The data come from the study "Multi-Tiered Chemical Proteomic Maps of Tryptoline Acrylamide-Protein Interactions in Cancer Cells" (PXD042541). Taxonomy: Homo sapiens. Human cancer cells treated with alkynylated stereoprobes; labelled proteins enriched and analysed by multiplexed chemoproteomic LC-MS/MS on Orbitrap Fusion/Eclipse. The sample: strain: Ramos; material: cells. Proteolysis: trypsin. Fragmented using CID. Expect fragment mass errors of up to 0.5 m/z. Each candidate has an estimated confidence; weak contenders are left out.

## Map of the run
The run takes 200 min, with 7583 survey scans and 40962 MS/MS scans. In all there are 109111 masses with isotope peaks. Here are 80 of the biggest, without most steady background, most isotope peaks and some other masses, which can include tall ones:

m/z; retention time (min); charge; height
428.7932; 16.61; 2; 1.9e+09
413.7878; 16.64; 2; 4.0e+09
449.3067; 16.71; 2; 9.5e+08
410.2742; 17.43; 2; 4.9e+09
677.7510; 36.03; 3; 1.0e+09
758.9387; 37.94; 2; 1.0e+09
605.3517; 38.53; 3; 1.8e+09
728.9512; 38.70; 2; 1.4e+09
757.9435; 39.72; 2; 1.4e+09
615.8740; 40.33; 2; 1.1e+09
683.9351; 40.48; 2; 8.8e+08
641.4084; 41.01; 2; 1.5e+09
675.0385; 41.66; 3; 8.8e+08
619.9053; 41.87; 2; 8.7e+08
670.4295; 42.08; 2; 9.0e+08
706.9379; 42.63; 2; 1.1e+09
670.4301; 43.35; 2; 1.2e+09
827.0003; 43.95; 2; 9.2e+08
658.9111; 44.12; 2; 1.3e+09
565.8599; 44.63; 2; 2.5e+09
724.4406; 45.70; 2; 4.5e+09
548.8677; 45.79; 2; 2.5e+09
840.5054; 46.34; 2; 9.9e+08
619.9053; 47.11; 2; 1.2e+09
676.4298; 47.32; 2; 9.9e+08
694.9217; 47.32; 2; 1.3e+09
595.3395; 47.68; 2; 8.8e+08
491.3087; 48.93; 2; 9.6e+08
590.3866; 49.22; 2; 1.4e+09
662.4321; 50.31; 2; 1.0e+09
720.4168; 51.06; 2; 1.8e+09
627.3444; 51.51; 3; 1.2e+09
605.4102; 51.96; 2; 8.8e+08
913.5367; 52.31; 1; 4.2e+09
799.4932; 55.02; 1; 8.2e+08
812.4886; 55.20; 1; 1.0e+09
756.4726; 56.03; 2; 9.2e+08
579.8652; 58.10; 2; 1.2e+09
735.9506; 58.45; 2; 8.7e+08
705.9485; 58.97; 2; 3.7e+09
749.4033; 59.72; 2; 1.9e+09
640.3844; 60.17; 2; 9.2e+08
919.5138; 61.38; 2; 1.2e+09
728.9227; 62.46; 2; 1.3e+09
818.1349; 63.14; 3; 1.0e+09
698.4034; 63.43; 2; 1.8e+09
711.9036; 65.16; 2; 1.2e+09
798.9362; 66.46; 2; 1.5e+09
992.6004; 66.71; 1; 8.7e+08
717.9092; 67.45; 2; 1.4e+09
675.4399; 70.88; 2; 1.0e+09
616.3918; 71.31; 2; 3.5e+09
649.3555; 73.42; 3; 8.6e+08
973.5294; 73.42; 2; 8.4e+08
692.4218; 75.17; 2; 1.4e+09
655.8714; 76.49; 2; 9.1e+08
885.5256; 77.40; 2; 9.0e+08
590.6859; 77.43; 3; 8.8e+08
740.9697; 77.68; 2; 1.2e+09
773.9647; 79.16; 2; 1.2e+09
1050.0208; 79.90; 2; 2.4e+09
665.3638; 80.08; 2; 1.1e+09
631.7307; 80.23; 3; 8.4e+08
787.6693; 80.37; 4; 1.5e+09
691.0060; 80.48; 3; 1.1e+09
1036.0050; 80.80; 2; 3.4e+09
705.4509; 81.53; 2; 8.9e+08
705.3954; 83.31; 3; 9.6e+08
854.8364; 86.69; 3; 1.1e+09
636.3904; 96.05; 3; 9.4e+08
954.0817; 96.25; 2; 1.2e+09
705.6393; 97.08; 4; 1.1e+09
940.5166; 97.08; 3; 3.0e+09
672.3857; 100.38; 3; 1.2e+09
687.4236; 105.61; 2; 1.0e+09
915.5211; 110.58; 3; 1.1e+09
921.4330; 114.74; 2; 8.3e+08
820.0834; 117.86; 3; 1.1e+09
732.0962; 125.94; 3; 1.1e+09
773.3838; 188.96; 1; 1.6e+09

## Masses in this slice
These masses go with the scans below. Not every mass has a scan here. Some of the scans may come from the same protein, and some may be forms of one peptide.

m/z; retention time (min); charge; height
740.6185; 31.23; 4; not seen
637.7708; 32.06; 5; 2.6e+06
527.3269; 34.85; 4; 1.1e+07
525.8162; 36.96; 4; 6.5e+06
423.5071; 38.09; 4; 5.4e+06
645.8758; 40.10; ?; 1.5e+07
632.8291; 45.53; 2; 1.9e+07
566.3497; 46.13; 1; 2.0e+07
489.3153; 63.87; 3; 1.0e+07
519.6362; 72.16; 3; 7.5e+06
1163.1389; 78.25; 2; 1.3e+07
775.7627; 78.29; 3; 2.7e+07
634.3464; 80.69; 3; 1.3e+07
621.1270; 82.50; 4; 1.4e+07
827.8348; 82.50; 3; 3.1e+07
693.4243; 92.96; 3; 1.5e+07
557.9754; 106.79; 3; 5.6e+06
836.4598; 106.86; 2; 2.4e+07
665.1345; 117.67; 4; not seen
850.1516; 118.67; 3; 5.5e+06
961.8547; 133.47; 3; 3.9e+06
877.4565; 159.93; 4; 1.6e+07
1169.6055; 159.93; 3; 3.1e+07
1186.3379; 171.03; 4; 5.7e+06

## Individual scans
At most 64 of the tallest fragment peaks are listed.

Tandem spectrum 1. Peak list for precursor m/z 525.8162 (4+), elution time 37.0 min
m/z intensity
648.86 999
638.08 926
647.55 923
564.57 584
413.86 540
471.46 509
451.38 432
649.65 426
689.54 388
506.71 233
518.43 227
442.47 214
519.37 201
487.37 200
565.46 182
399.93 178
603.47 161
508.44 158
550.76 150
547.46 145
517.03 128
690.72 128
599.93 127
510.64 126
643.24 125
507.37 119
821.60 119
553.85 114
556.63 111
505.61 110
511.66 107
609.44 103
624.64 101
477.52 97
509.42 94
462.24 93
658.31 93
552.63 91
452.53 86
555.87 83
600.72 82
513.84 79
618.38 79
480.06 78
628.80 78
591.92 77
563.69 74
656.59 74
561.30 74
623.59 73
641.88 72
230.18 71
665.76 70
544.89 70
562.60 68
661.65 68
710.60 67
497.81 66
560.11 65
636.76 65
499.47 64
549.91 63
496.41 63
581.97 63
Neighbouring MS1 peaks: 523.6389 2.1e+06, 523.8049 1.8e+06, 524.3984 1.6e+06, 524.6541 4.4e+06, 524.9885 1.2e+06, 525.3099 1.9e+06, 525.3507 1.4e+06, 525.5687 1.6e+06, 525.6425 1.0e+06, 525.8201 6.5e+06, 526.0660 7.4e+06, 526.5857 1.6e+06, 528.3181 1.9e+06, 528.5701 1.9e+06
Shortlist:
1) (tmtpro)-LEAAHFDEK(tmtpro)K(tmtpro) - 99%
Protein: Probable ATP-dependent RNA helicase DDX49 (DDX49, Q9Y6V7)
Ion assignments: 413.86: b5++; 442.47: y2++; 451.38: y1; 452.53: y1 isotope; 471.46: y6+++; 487.37: b6++; 547.46: b2; 564.57: y4++; 609.44: b8++; 618.38: b3; 638.08: y5++; 689.54: b4; 690.72: b4 isotope

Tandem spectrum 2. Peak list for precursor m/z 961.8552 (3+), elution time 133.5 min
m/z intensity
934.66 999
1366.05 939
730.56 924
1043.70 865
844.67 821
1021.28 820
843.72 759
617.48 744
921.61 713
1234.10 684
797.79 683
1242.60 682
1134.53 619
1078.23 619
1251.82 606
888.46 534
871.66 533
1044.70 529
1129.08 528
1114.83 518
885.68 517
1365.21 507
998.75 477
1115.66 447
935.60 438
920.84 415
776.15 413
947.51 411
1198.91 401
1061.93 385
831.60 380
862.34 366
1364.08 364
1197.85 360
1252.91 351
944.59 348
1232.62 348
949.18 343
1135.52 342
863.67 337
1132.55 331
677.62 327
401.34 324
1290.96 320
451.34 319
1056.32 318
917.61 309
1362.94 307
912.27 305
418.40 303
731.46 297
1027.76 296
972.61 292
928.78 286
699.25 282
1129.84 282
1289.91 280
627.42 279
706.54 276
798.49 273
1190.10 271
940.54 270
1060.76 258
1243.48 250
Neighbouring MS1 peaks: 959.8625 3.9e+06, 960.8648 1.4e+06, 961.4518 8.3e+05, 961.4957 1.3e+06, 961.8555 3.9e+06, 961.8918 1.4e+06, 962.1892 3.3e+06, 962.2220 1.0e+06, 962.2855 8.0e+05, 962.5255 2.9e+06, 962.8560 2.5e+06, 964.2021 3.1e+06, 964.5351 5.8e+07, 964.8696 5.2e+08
Shortlist:
1) (tmtpro)-IAQITGPPDRC(triox)QHAAEIITDLLR - 85%
Protein: Far upstream element-binding protein 1 (FUBP1, Q96AE4)
Ion assignments: 401.34: y3; 418.40: b1; 617.48: y5 or b3; 677.62: b10++; 730.56: y6 or b4; 831.60: b5; 843.72: y7; 885.68: b13++; 972.61: y8; 998.75: y17++; 1021.28: b16++; 1043.70: y9; 1044.70: y9 isotope; 1114.83: y10; 1115.66: y10 isotope; 1134.53: b18++ or y20++; 1197.85: b9; 1251.82: y11; 1252.91: y11 isotope; 1289.91: b21-H2O++

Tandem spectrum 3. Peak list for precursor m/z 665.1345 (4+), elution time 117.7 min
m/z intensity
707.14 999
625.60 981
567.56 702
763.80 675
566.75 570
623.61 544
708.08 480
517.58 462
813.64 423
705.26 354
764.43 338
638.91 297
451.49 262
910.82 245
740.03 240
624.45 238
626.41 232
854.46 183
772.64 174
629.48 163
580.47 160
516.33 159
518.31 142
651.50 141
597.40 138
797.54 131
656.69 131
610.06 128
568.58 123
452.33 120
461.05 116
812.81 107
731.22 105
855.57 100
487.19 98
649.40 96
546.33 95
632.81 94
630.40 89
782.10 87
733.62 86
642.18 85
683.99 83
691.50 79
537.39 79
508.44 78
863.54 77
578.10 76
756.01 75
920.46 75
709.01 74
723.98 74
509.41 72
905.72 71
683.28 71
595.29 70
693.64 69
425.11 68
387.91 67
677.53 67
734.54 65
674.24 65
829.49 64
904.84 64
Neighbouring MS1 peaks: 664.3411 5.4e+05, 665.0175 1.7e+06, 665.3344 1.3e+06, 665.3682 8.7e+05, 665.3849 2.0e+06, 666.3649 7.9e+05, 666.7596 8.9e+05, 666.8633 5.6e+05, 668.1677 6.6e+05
Shortlist:
1) (tmtpro)-SLGETQLVLYGDVEELK(tmtpro)R - 90%
Protein: Cytoskeleton-associated protein 4 (CKAP4, Q07065)
Ion assignments: 623.61: b9++; 625.60: y8++; 691.50: b4; 705.26: b10++; 707.14: y9++; 733.62: b11++; 763.80: y10++; 782.10: b12-H2O++; 920.46: b6

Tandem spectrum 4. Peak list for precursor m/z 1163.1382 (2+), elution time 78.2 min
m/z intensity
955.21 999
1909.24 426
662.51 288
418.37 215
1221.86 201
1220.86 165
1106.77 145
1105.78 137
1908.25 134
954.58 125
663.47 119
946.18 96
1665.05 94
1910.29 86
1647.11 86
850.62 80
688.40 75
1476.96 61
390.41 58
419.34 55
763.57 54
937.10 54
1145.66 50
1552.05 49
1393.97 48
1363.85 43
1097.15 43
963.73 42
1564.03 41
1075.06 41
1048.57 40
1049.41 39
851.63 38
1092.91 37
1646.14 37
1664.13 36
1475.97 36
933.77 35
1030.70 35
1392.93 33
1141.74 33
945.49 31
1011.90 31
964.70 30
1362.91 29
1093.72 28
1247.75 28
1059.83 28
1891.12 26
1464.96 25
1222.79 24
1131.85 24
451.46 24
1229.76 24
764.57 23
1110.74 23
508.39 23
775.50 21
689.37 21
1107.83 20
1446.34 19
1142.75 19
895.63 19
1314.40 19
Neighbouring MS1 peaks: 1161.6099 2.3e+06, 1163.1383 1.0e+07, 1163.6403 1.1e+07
Shortlist:
1) (tmtpro)-LPPYSAGDGAELSTPGGK(tmtpro) - 99%
Protein: Ribosomal oxygenase 2 (RIOX2, Q8IUF8)
Ion assignments: 390.41: a1; 418.37: b1; 419.34: b1 isotope; 451.46: y1; 508.39: y2; 662.51: y4; 663.47: y4 isotope; 763.57: y5; 764.57: y5 isotope; 775.50: b4; 850.62: y6; 851.63: y6 isotope; 933.77: b6; 954.58: y17++; 963.73: y7; 964.70: y7 isotope; 1092.91: y8; 1093.72: y8 isotope; 1105.78: b8; 1220.86: y10; 1362.91: b11; 1392.93: y12; 1475.97: b12; 1891.12: y17-NH3; 1908.25: y17

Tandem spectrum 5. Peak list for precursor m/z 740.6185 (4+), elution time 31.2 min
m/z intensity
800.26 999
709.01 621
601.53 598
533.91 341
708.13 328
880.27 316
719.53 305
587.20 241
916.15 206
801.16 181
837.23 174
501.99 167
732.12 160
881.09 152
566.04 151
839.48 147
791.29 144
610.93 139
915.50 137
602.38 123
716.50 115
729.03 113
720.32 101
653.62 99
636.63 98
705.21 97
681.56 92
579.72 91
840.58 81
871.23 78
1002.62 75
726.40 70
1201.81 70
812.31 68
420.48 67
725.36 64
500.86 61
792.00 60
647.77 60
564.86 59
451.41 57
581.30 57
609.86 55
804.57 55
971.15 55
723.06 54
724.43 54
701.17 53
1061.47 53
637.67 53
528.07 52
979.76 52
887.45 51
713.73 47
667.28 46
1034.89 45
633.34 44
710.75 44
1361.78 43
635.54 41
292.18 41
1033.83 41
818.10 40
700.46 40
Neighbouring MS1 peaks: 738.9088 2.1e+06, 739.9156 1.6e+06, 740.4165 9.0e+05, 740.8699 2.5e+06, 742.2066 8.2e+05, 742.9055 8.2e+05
Shortlist:
1) (tmtpro)-ENC(cam)MYQAC(cam)PTQDC(cam)NK(tmtpro)K(tmtpro) - 99%
Protein: Replication protein A 70 kDa DNA-binding subunit (RPA1, P27694)
Ion assignments: 451.41: y1; 501.99: b5++; 533.91: y8+++; 566.04: b6++; 579.72: y4++; 587.20: y9+++; 601.53: b7++; 610.93: y10+++; 653.62: y11+++; 681.56: b8++; 708.13: y12+++ or b3; 791.29: y8-H2O++ or y8-NH3++; 800.26: y8++; 839.48: b4; 840.58: b4 isotope; 880.27: y9++; 915.50: y10++; 1002.62: b5

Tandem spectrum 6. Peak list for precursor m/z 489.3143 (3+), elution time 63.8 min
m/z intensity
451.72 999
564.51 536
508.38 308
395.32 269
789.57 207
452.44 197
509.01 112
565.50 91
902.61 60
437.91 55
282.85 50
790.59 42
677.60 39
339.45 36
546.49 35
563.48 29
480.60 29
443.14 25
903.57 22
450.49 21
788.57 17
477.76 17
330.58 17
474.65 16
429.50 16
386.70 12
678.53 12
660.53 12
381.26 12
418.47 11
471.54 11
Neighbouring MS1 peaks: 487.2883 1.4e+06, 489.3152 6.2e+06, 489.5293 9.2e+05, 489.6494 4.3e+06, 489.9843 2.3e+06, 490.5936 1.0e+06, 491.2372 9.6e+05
Shortlist:
1) (tmtpro)-LQNEILK(tmtpro) - 98%
Protein: Cytoskeleton-associated protein 4 (CKAP4, Q07065)
Ion assignments: 282.85: y2++; 339.45: y3++; 451.72: b5++; 508.38: b6++; 564.51: y2; 565.50: y2 isotope; 677.60: y3; 678.53: y3 isotope; 789.57: b4; 790.59: b4 isotope; 902.61: b5; 903.57: b5 isotope

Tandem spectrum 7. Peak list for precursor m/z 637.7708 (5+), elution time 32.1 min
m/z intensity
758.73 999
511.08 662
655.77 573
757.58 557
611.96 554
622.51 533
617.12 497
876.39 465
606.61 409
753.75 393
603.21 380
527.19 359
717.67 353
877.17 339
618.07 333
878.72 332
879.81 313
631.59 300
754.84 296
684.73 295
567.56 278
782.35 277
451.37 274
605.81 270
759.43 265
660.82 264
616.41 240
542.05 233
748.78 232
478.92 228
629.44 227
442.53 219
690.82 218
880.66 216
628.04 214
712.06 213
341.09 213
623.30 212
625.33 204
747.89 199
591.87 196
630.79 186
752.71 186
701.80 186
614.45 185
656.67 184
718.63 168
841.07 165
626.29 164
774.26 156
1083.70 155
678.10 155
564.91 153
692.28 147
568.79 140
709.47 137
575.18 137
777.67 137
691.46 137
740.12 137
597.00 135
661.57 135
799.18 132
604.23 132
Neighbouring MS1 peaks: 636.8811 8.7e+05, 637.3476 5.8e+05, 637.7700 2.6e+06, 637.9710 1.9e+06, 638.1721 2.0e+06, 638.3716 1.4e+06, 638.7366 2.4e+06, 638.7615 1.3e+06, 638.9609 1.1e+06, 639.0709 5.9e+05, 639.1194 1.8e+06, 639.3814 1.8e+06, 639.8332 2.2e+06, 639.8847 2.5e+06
Shortlist:
1) (tmtpro)-K(tmtpro)SLDEQANQENDALHK(tmtpro)K(tmtpro) - 99%
Protein: GTP-binding protein 10 (GTPBP10, A4D1E9)
Ion assignments: 442.53: y2++; 451.37: y1; 511.08: y3++; 527.19: b4++; 567.56: y4++; 655.77: b6++; 709.47: a1; 717.67: y7++; 747.89: b8++; 876.39: b10++

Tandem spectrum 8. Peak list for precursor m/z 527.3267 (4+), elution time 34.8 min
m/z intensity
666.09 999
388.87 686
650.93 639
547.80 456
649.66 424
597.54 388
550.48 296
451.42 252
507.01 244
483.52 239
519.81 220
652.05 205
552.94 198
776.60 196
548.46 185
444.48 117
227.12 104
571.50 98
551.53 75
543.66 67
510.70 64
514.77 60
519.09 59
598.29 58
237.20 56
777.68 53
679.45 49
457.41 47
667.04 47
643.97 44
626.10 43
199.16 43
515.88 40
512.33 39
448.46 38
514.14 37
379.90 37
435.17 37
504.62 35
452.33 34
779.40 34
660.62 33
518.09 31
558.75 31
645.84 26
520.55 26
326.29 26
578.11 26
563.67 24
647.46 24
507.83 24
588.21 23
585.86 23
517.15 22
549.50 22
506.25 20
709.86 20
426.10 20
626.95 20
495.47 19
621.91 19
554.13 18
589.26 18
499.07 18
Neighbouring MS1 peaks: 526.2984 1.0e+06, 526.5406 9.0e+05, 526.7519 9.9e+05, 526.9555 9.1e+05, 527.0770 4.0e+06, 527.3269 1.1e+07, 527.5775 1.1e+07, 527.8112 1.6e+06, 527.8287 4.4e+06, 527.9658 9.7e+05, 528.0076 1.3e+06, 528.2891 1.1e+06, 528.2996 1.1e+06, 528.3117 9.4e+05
Shortlist:
1) (tmtpro)-IK(tmtpro)DEVHPEVK(tmtpro) - 99%
Protein: Uncharacterized protein C8orf76 (C8orf76, Q96K31)
Ion assignments: 388.87: y4++; 444.48: b6+++; 451.42: y1; 452.33: y1 isotope; 457.41: y5++; 483.52: b3++; 507.01: y6++; 519.81: b8+++; 547.80: b4++; 550.48: y2; 551.53: y2 isotope; 552.94: b9+++; 571.50: y7++; 597.54: b5++; 666.09: b6++; 679.45: y3; 776.60: y4; 777.68: y4 isotope

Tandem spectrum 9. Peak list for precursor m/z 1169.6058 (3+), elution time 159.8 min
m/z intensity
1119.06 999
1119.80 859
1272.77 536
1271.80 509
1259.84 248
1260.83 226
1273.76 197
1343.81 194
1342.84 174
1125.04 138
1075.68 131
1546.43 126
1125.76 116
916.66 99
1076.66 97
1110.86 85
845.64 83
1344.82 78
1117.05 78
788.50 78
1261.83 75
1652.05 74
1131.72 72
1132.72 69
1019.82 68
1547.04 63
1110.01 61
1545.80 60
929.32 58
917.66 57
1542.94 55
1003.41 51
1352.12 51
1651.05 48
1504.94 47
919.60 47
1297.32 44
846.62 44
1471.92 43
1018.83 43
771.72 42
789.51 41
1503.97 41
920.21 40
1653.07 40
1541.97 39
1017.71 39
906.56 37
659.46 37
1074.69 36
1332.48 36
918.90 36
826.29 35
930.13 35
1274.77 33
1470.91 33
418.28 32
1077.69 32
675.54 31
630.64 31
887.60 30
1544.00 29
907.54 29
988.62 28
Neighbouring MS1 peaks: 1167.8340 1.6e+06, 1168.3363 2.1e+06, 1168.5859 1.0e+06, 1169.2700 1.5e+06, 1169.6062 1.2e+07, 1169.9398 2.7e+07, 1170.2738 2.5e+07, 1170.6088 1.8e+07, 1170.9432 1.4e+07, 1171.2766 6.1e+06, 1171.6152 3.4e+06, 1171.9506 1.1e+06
Shortlist:
1) (tmtpro)-ELQGLATNQPFFWEAQAPVSTVEQLDQR - 99%
Protein: Probable ATP-dependent RNA helicase DDX49 (DDX49, Q9Y6V7)
Ion assignments: 418.28: y3; 659.46: y5; 675.54: b3; 771.72: y14++; 788.50: y6; 789.51: y6 isotope; 845.64: b5; 846.62: b5 isotope; 887.60: y7; 916.66: b6; 917.66: b6 isotope; 929.32: y16++; 988.62: y8; 1017.71: b7; 1075.68: y9; 1076.66: y9 isotope; 1119.06: b17++; 1125.04: y19++; 1131.72: b8; 1259.84: b9; 1260.83: b9 isotope; 1271.80: y11; 1342.84: y12; 1470.91: y13; 1503.97: b11; 1504.94: b11 isotope; 1541.97: y14; 1651.05: b12

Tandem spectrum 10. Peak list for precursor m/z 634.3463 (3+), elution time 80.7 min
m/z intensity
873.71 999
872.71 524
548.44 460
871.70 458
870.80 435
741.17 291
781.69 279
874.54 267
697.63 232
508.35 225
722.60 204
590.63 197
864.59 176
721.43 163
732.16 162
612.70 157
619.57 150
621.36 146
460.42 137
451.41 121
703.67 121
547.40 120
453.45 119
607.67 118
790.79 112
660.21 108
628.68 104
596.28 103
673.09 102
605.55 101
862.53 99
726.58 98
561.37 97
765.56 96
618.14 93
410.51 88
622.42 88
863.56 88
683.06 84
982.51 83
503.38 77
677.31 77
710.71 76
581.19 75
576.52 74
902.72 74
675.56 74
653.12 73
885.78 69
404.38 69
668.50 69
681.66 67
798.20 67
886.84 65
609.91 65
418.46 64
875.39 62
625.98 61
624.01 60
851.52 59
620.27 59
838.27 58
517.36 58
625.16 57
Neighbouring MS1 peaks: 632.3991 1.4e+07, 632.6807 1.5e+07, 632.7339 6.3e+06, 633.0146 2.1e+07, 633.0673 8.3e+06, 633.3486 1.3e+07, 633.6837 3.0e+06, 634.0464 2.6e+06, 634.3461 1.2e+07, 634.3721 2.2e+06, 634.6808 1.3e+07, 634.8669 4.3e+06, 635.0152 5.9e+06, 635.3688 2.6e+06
Shortlist:
1) (tmtpro)-ISREEMETLSVFR - 99%
Protein: RNA-binding region-containing protein 3 (RNPC3, Q96LT9)
Ion assignments: 404.38: y3-NH3; 418.46: b1; 508.35: y4; 590.63: b7++; 628.68: precursor-H2O+++; 697.63: b9++; 722.60: y6; 732.16: b10-H2O++; 741.17: b10++; 781.69: b11-H2O++; 790.79: b11++ or b4; 851.52: y7; 982.51: y8

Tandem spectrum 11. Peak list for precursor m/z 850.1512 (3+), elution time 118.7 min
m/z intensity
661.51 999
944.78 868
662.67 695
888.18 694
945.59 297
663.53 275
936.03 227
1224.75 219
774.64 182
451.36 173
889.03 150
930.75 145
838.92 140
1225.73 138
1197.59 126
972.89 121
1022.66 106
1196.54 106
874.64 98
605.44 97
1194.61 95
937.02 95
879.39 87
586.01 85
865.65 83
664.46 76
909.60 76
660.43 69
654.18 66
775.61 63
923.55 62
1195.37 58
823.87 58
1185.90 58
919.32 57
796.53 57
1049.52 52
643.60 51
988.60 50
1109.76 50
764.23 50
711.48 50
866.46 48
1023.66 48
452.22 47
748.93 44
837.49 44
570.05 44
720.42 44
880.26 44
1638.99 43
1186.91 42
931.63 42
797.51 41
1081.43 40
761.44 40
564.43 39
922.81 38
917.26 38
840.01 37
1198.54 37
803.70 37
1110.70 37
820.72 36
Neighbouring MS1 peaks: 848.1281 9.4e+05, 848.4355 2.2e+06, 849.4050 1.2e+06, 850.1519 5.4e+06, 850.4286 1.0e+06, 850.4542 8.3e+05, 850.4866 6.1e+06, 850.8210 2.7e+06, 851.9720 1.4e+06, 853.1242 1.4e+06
Shortlist:
1) (tmtpro)-FSQELLSN(deam)GELNHLPLK(tmtpro) - 95%
Protein: Nucleolar transcription factor 1 (UBTF, P17480)
Ion assignments: 451.36: y1; 564.43: y2; 570.05: y7++; 643.60: y3-H2O; 661.51: y3; 711.48: y10-H2O++; 720.42: y10++; 764.23: y11++; 774.64: y4; 775.61: y4 isotope; 796.53: b4; 820.72: y12++; 888.18: b13++; 909.60: b5; 944.78: b14++; 1022.66: b6; 1023.66: b6 isotope; 1109.76: b7; 1110.70: b7 isotope; 1224.75: b8; 1225.73: b8 isotope

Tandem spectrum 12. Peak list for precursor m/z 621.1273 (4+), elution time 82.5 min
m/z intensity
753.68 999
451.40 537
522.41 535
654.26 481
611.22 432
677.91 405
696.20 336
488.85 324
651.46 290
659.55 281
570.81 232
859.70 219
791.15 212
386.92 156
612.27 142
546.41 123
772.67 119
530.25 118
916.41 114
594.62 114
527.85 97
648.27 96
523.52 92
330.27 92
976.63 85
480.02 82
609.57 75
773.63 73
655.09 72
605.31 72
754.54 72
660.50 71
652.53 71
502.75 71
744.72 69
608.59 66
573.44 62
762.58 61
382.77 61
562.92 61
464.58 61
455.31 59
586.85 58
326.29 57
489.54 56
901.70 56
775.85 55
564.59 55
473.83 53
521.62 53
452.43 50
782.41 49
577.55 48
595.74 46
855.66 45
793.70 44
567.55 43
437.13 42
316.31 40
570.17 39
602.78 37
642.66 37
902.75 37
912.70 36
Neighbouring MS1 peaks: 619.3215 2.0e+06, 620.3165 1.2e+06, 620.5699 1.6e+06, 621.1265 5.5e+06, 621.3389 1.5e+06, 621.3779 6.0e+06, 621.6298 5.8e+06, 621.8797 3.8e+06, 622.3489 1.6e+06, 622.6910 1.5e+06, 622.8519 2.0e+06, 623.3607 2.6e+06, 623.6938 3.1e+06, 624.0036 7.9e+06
Shortlist:
1) (tmtpro)-QLILEGK(tmtpro)DPDLEAK(tmtpro) - 99%
Protein: Probable ATP-dependent RNA helicase DDX49 (DDX49, Q9Y6V7)
Ion assignments: 330.27: b3++; 386.92: b4++; 451.40: y1; 452.43: y1 isotope; 480.02: b6++ or y6-H2O++; 488.85: y6++; 522.41: y2; 523.52: y2 isotope; 527.85: y9+++; 546.41: b2 or y7++; 570.81: y10+++; 651.46: y3; 652.53: y3 isotope; 659.55: b3; 660.50: b3 isotope; 696.20: b7++; 753.68: b8++; 762.58: y8++; 772.67: b4; 773.63: b4 isotope; 791.15: y9++; 855.66: y10++; 859.70: b10++; 901.70: b5; 902.75: b5 isotope; 916.41: b11++; 976.63: y6

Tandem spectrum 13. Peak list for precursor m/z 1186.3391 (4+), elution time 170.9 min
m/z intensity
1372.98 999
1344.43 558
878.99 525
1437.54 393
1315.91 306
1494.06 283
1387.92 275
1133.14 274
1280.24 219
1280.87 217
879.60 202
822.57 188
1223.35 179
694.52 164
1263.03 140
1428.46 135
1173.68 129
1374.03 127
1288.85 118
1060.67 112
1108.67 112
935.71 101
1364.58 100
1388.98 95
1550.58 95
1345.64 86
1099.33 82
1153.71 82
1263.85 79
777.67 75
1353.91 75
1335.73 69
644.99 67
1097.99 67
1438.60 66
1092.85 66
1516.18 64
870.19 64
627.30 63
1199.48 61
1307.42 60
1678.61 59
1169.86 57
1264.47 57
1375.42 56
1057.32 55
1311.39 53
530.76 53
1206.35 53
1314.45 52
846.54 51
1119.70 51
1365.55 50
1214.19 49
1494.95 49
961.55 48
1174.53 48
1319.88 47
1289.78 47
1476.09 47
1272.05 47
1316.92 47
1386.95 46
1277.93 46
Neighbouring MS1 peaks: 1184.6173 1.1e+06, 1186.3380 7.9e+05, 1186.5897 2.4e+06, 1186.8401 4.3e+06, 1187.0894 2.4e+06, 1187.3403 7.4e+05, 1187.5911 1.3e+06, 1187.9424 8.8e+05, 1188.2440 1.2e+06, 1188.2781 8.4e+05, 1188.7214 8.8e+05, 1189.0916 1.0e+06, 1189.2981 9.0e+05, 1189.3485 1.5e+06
Shortlist:
1) (tmtpro)-AVQNEDVDLVQQLLEGGANVNFQEEEGGWTPLHNAVQM(ox)SR - 90%
Protein: 2-5A-dependent ribonuclease (RNASEL, Q05823)
Ion assignments: 694.52: b10++; 822.57: b12++; 846.54: b5; 878.99: b13++; 935.71: b14++; 961.55: b6; 1060.67: b7; 1173.68: y20++; 1199.48: b20++; 1223.35: y21++; 1280.24: y22++; 1288.85: b9; 1289.78: b9 isotope; 1315.91: y23++; 1344.43: y24++; 1372.98: y25++; 1387.92: b10; 1388.98: b10 isotope; 1428.46: y26-H2O++; 1437.54: y26++; 1494.06: y27++; 1550.58: y28++; 1678.61: y30++

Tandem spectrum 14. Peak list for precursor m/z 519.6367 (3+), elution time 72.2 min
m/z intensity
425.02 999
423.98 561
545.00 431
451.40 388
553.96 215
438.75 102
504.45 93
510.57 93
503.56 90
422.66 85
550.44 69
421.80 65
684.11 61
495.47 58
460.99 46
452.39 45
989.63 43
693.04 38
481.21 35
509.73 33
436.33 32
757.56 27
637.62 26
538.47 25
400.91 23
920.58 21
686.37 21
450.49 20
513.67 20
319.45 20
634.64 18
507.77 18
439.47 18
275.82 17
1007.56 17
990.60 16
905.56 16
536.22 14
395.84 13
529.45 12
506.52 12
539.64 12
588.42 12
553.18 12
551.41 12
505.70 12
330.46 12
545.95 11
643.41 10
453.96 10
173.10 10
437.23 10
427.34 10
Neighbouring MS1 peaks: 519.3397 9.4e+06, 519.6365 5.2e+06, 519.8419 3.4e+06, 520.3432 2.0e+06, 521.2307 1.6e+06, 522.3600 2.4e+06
Shortlist:
1) TAVDSLVAYSVK(tmtpro) - 99%
Protein: Cytoskeleton-associated protein 4 (CKAP4, Q07065)
Ion assignments: 319.45: y3++; 400.91: y4++; 436.33: y5++; 451.40: y1; 452.39: y1 isotope; 460.99: b9++; 495.47: b10-H2O++; 504.45: b10++; 545.00: b11-H2O++; 550.44: y2; 551.41: y2 isotope; 553.96: b11++; 637.62: y3; 684.11: y10-H2O++; 686.37: b7; 693.04: y10++; 757.56: b8; 920.58: b9; 989.63: b10-H2O; 990.60: b10-H2O isotope

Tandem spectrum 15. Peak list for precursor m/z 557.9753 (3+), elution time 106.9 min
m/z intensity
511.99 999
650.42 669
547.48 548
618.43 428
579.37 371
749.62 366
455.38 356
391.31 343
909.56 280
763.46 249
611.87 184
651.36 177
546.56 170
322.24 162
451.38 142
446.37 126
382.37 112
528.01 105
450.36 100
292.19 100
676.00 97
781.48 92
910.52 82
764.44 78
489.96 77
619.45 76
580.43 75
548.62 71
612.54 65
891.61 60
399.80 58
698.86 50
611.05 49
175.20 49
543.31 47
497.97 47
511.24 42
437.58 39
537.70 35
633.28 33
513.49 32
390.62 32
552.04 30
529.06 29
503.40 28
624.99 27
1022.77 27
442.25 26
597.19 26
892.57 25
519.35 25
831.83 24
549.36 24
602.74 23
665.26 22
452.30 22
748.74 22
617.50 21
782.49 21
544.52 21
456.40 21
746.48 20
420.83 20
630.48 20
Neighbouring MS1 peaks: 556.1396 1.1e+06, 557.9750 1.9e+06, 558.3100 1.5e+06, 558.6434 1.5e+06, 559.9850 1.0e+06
Shortlist:
1) (tmtpro)-ELAYQIAEQFR - 99%
Protein: Probable ATP-dependent RNA helicase DDX49 (DDX49, Q9Y6V7)
Ion assignments: 175.20: y1; 322.24: y2; 382.37: y6++; 391.31: b4++; 446.37: y7++ or b5-H2O++; 450.36: y3; 455.38: b5++; 511.99: b6++; 528.01: y8++; 547.48: b7++ or b2; 579.37: y4; 580.43: y4 isotope; 611.87: b8++; 618.43: b3; 619.45: b3 isotope; 650.42: y5; 651.36: y5 isotope; 676.00: b9++; 746.48: y6-NH3; 749.62: b10++; 763.46: y6; 764.44: y6 isotope; 781.48: b4; 782.49: b4 isotope; 909.56: b5; 910.52: b5 isotope; 1022.77: b6

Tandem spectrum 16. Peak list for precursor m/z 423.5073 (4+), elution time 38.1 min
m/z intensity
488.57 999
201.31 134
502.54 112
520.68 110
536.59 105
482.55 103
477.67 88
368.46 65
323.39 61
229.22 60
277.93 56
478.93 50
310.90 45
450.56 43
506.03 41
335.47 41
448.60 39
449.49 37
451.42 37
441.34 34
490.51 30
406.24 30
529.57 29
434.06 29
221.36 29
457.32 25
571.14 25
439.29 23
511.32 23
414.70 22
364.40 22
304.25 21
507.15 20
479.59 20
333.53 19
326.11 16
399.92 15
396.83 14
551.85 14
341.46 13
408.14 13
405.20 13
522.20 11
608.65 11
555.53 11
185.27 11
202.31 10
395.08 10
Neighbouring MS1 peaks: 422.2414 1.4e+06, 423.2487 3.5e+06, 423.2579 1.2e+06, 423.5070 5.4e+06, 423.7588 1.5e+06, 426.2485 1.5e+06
Shortlist:
1) (tmtpro)-DLSDGIHVVK(tmtpro) - 90%
Protein: Cytoskeleton-associated protein 4 (CKAP4, Q07065)
Ion assignments: 478.93: y6++; 536.59: y7++

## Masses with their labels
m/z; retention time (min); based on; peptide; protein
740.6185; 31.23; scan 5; (tmtpro)-ENC(cam)MYQAC(cam)PTQDC(cam)NK(tmtpro)K(tmtpro); RPA1
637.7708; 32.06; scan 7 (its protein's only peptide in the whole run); (tmtpro)-K(tmtpro)SLDEQANQENDALHK(tmtpro)K(tmtpro); GTPBP10 (rests on one peptide)
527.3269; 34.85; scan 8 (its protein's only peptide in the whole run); (tmtpro)-IK(tmtpro)DEVHPEVK(tmtpro); C8orf76 (rests on one peptide)
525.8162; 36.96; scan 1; (tmtpro)-LEAAHFDEK(tmtpro)K(tmtpro); DDX49
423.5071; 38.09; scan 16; (tmtpro)-DLSDGIHVVK(tmtpro); CKAP4
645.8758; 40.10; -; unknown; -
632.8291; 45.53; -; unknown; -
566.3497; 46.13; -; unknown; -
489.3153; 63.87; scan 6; (tmtpro)-LQNEILK(tmtpro); CKAP4
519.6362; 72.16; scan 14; TAVDSLVAYSVK(tmtpro); CKAP4
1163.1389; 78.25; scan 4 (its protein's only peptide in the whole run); (tmtpro)-LPPYSAGDGAELSTPGGK(tmtpro); RIOX2 (rests on one peptide)
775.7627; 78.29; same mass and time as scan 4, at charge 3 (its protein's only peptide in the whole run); (tmtpro)-LPPYSAGDGAELSTPGGK(tmtpro); RIOX2 (rests on one peptide)
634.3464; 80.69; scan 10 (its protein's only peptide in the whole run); (tmtpro)-ISREEMETLSVFR; RNPC3 (rests on one peptide)
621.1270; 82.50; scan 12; (tmtpro)-QLILEGK(tmtpro)DPDLEAK(tmtpro); DDX49
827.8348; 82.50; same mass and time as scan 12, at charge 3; (tmtpro)-QLILEGK(tmtpro)DPDLEAK(tmtpro); DDX49
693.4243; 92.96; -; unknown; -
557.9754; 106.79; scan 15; (tmtpro)-ELAYQIAEQFR; DDX49
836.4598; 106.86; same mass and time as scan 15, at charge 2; (tmtpro)-ELAYQIAEQFR; DDX49
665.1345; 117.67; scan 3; (tmtpro)-SLGETQLVLYGDVEELK(tmtpro)R; CKAP4
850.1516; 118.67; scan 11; (tmtpro)-FSQELLSN(deam)GELNHLPLK(tmtpro); UBTF
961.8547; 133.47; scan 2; (tmtpro)-IAQITGPPDRC(triox)QHAAEIITDLLR; FUBP1
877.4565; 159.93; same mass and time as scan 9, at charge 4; (tmtpro)-ELQGLATNQPFFWEAQAPVSTVEQLDQR; DDX49
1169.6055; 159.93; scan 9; (tmtpro)-ELQGLATNQPFFWEAQAPVSTVEQLDQR; DDX49
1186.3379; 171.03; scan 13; (tmtpro)-AVQNEDVDLVQQLLEGGANVNFQEEEGGWTPLHNAVQM(ox)SR; RNASEL

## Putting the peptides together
- Scans 1, 9, 12 and 15: 4 peptides of Probable ATP-dependent RNA helicase DDX49 (DDX49, Q9Y6V7). These scans cover residues 81-91, 195-222, 399-408 and 415-428 of its 483 residues.
- Scans 3, 6, 14 and 16: 4 peptides of Cytoskeleton-associated protein 4 (CKAP4, Q07065). These scans cover residues 207-223, 474-491 and 555-566 of its 602 residues.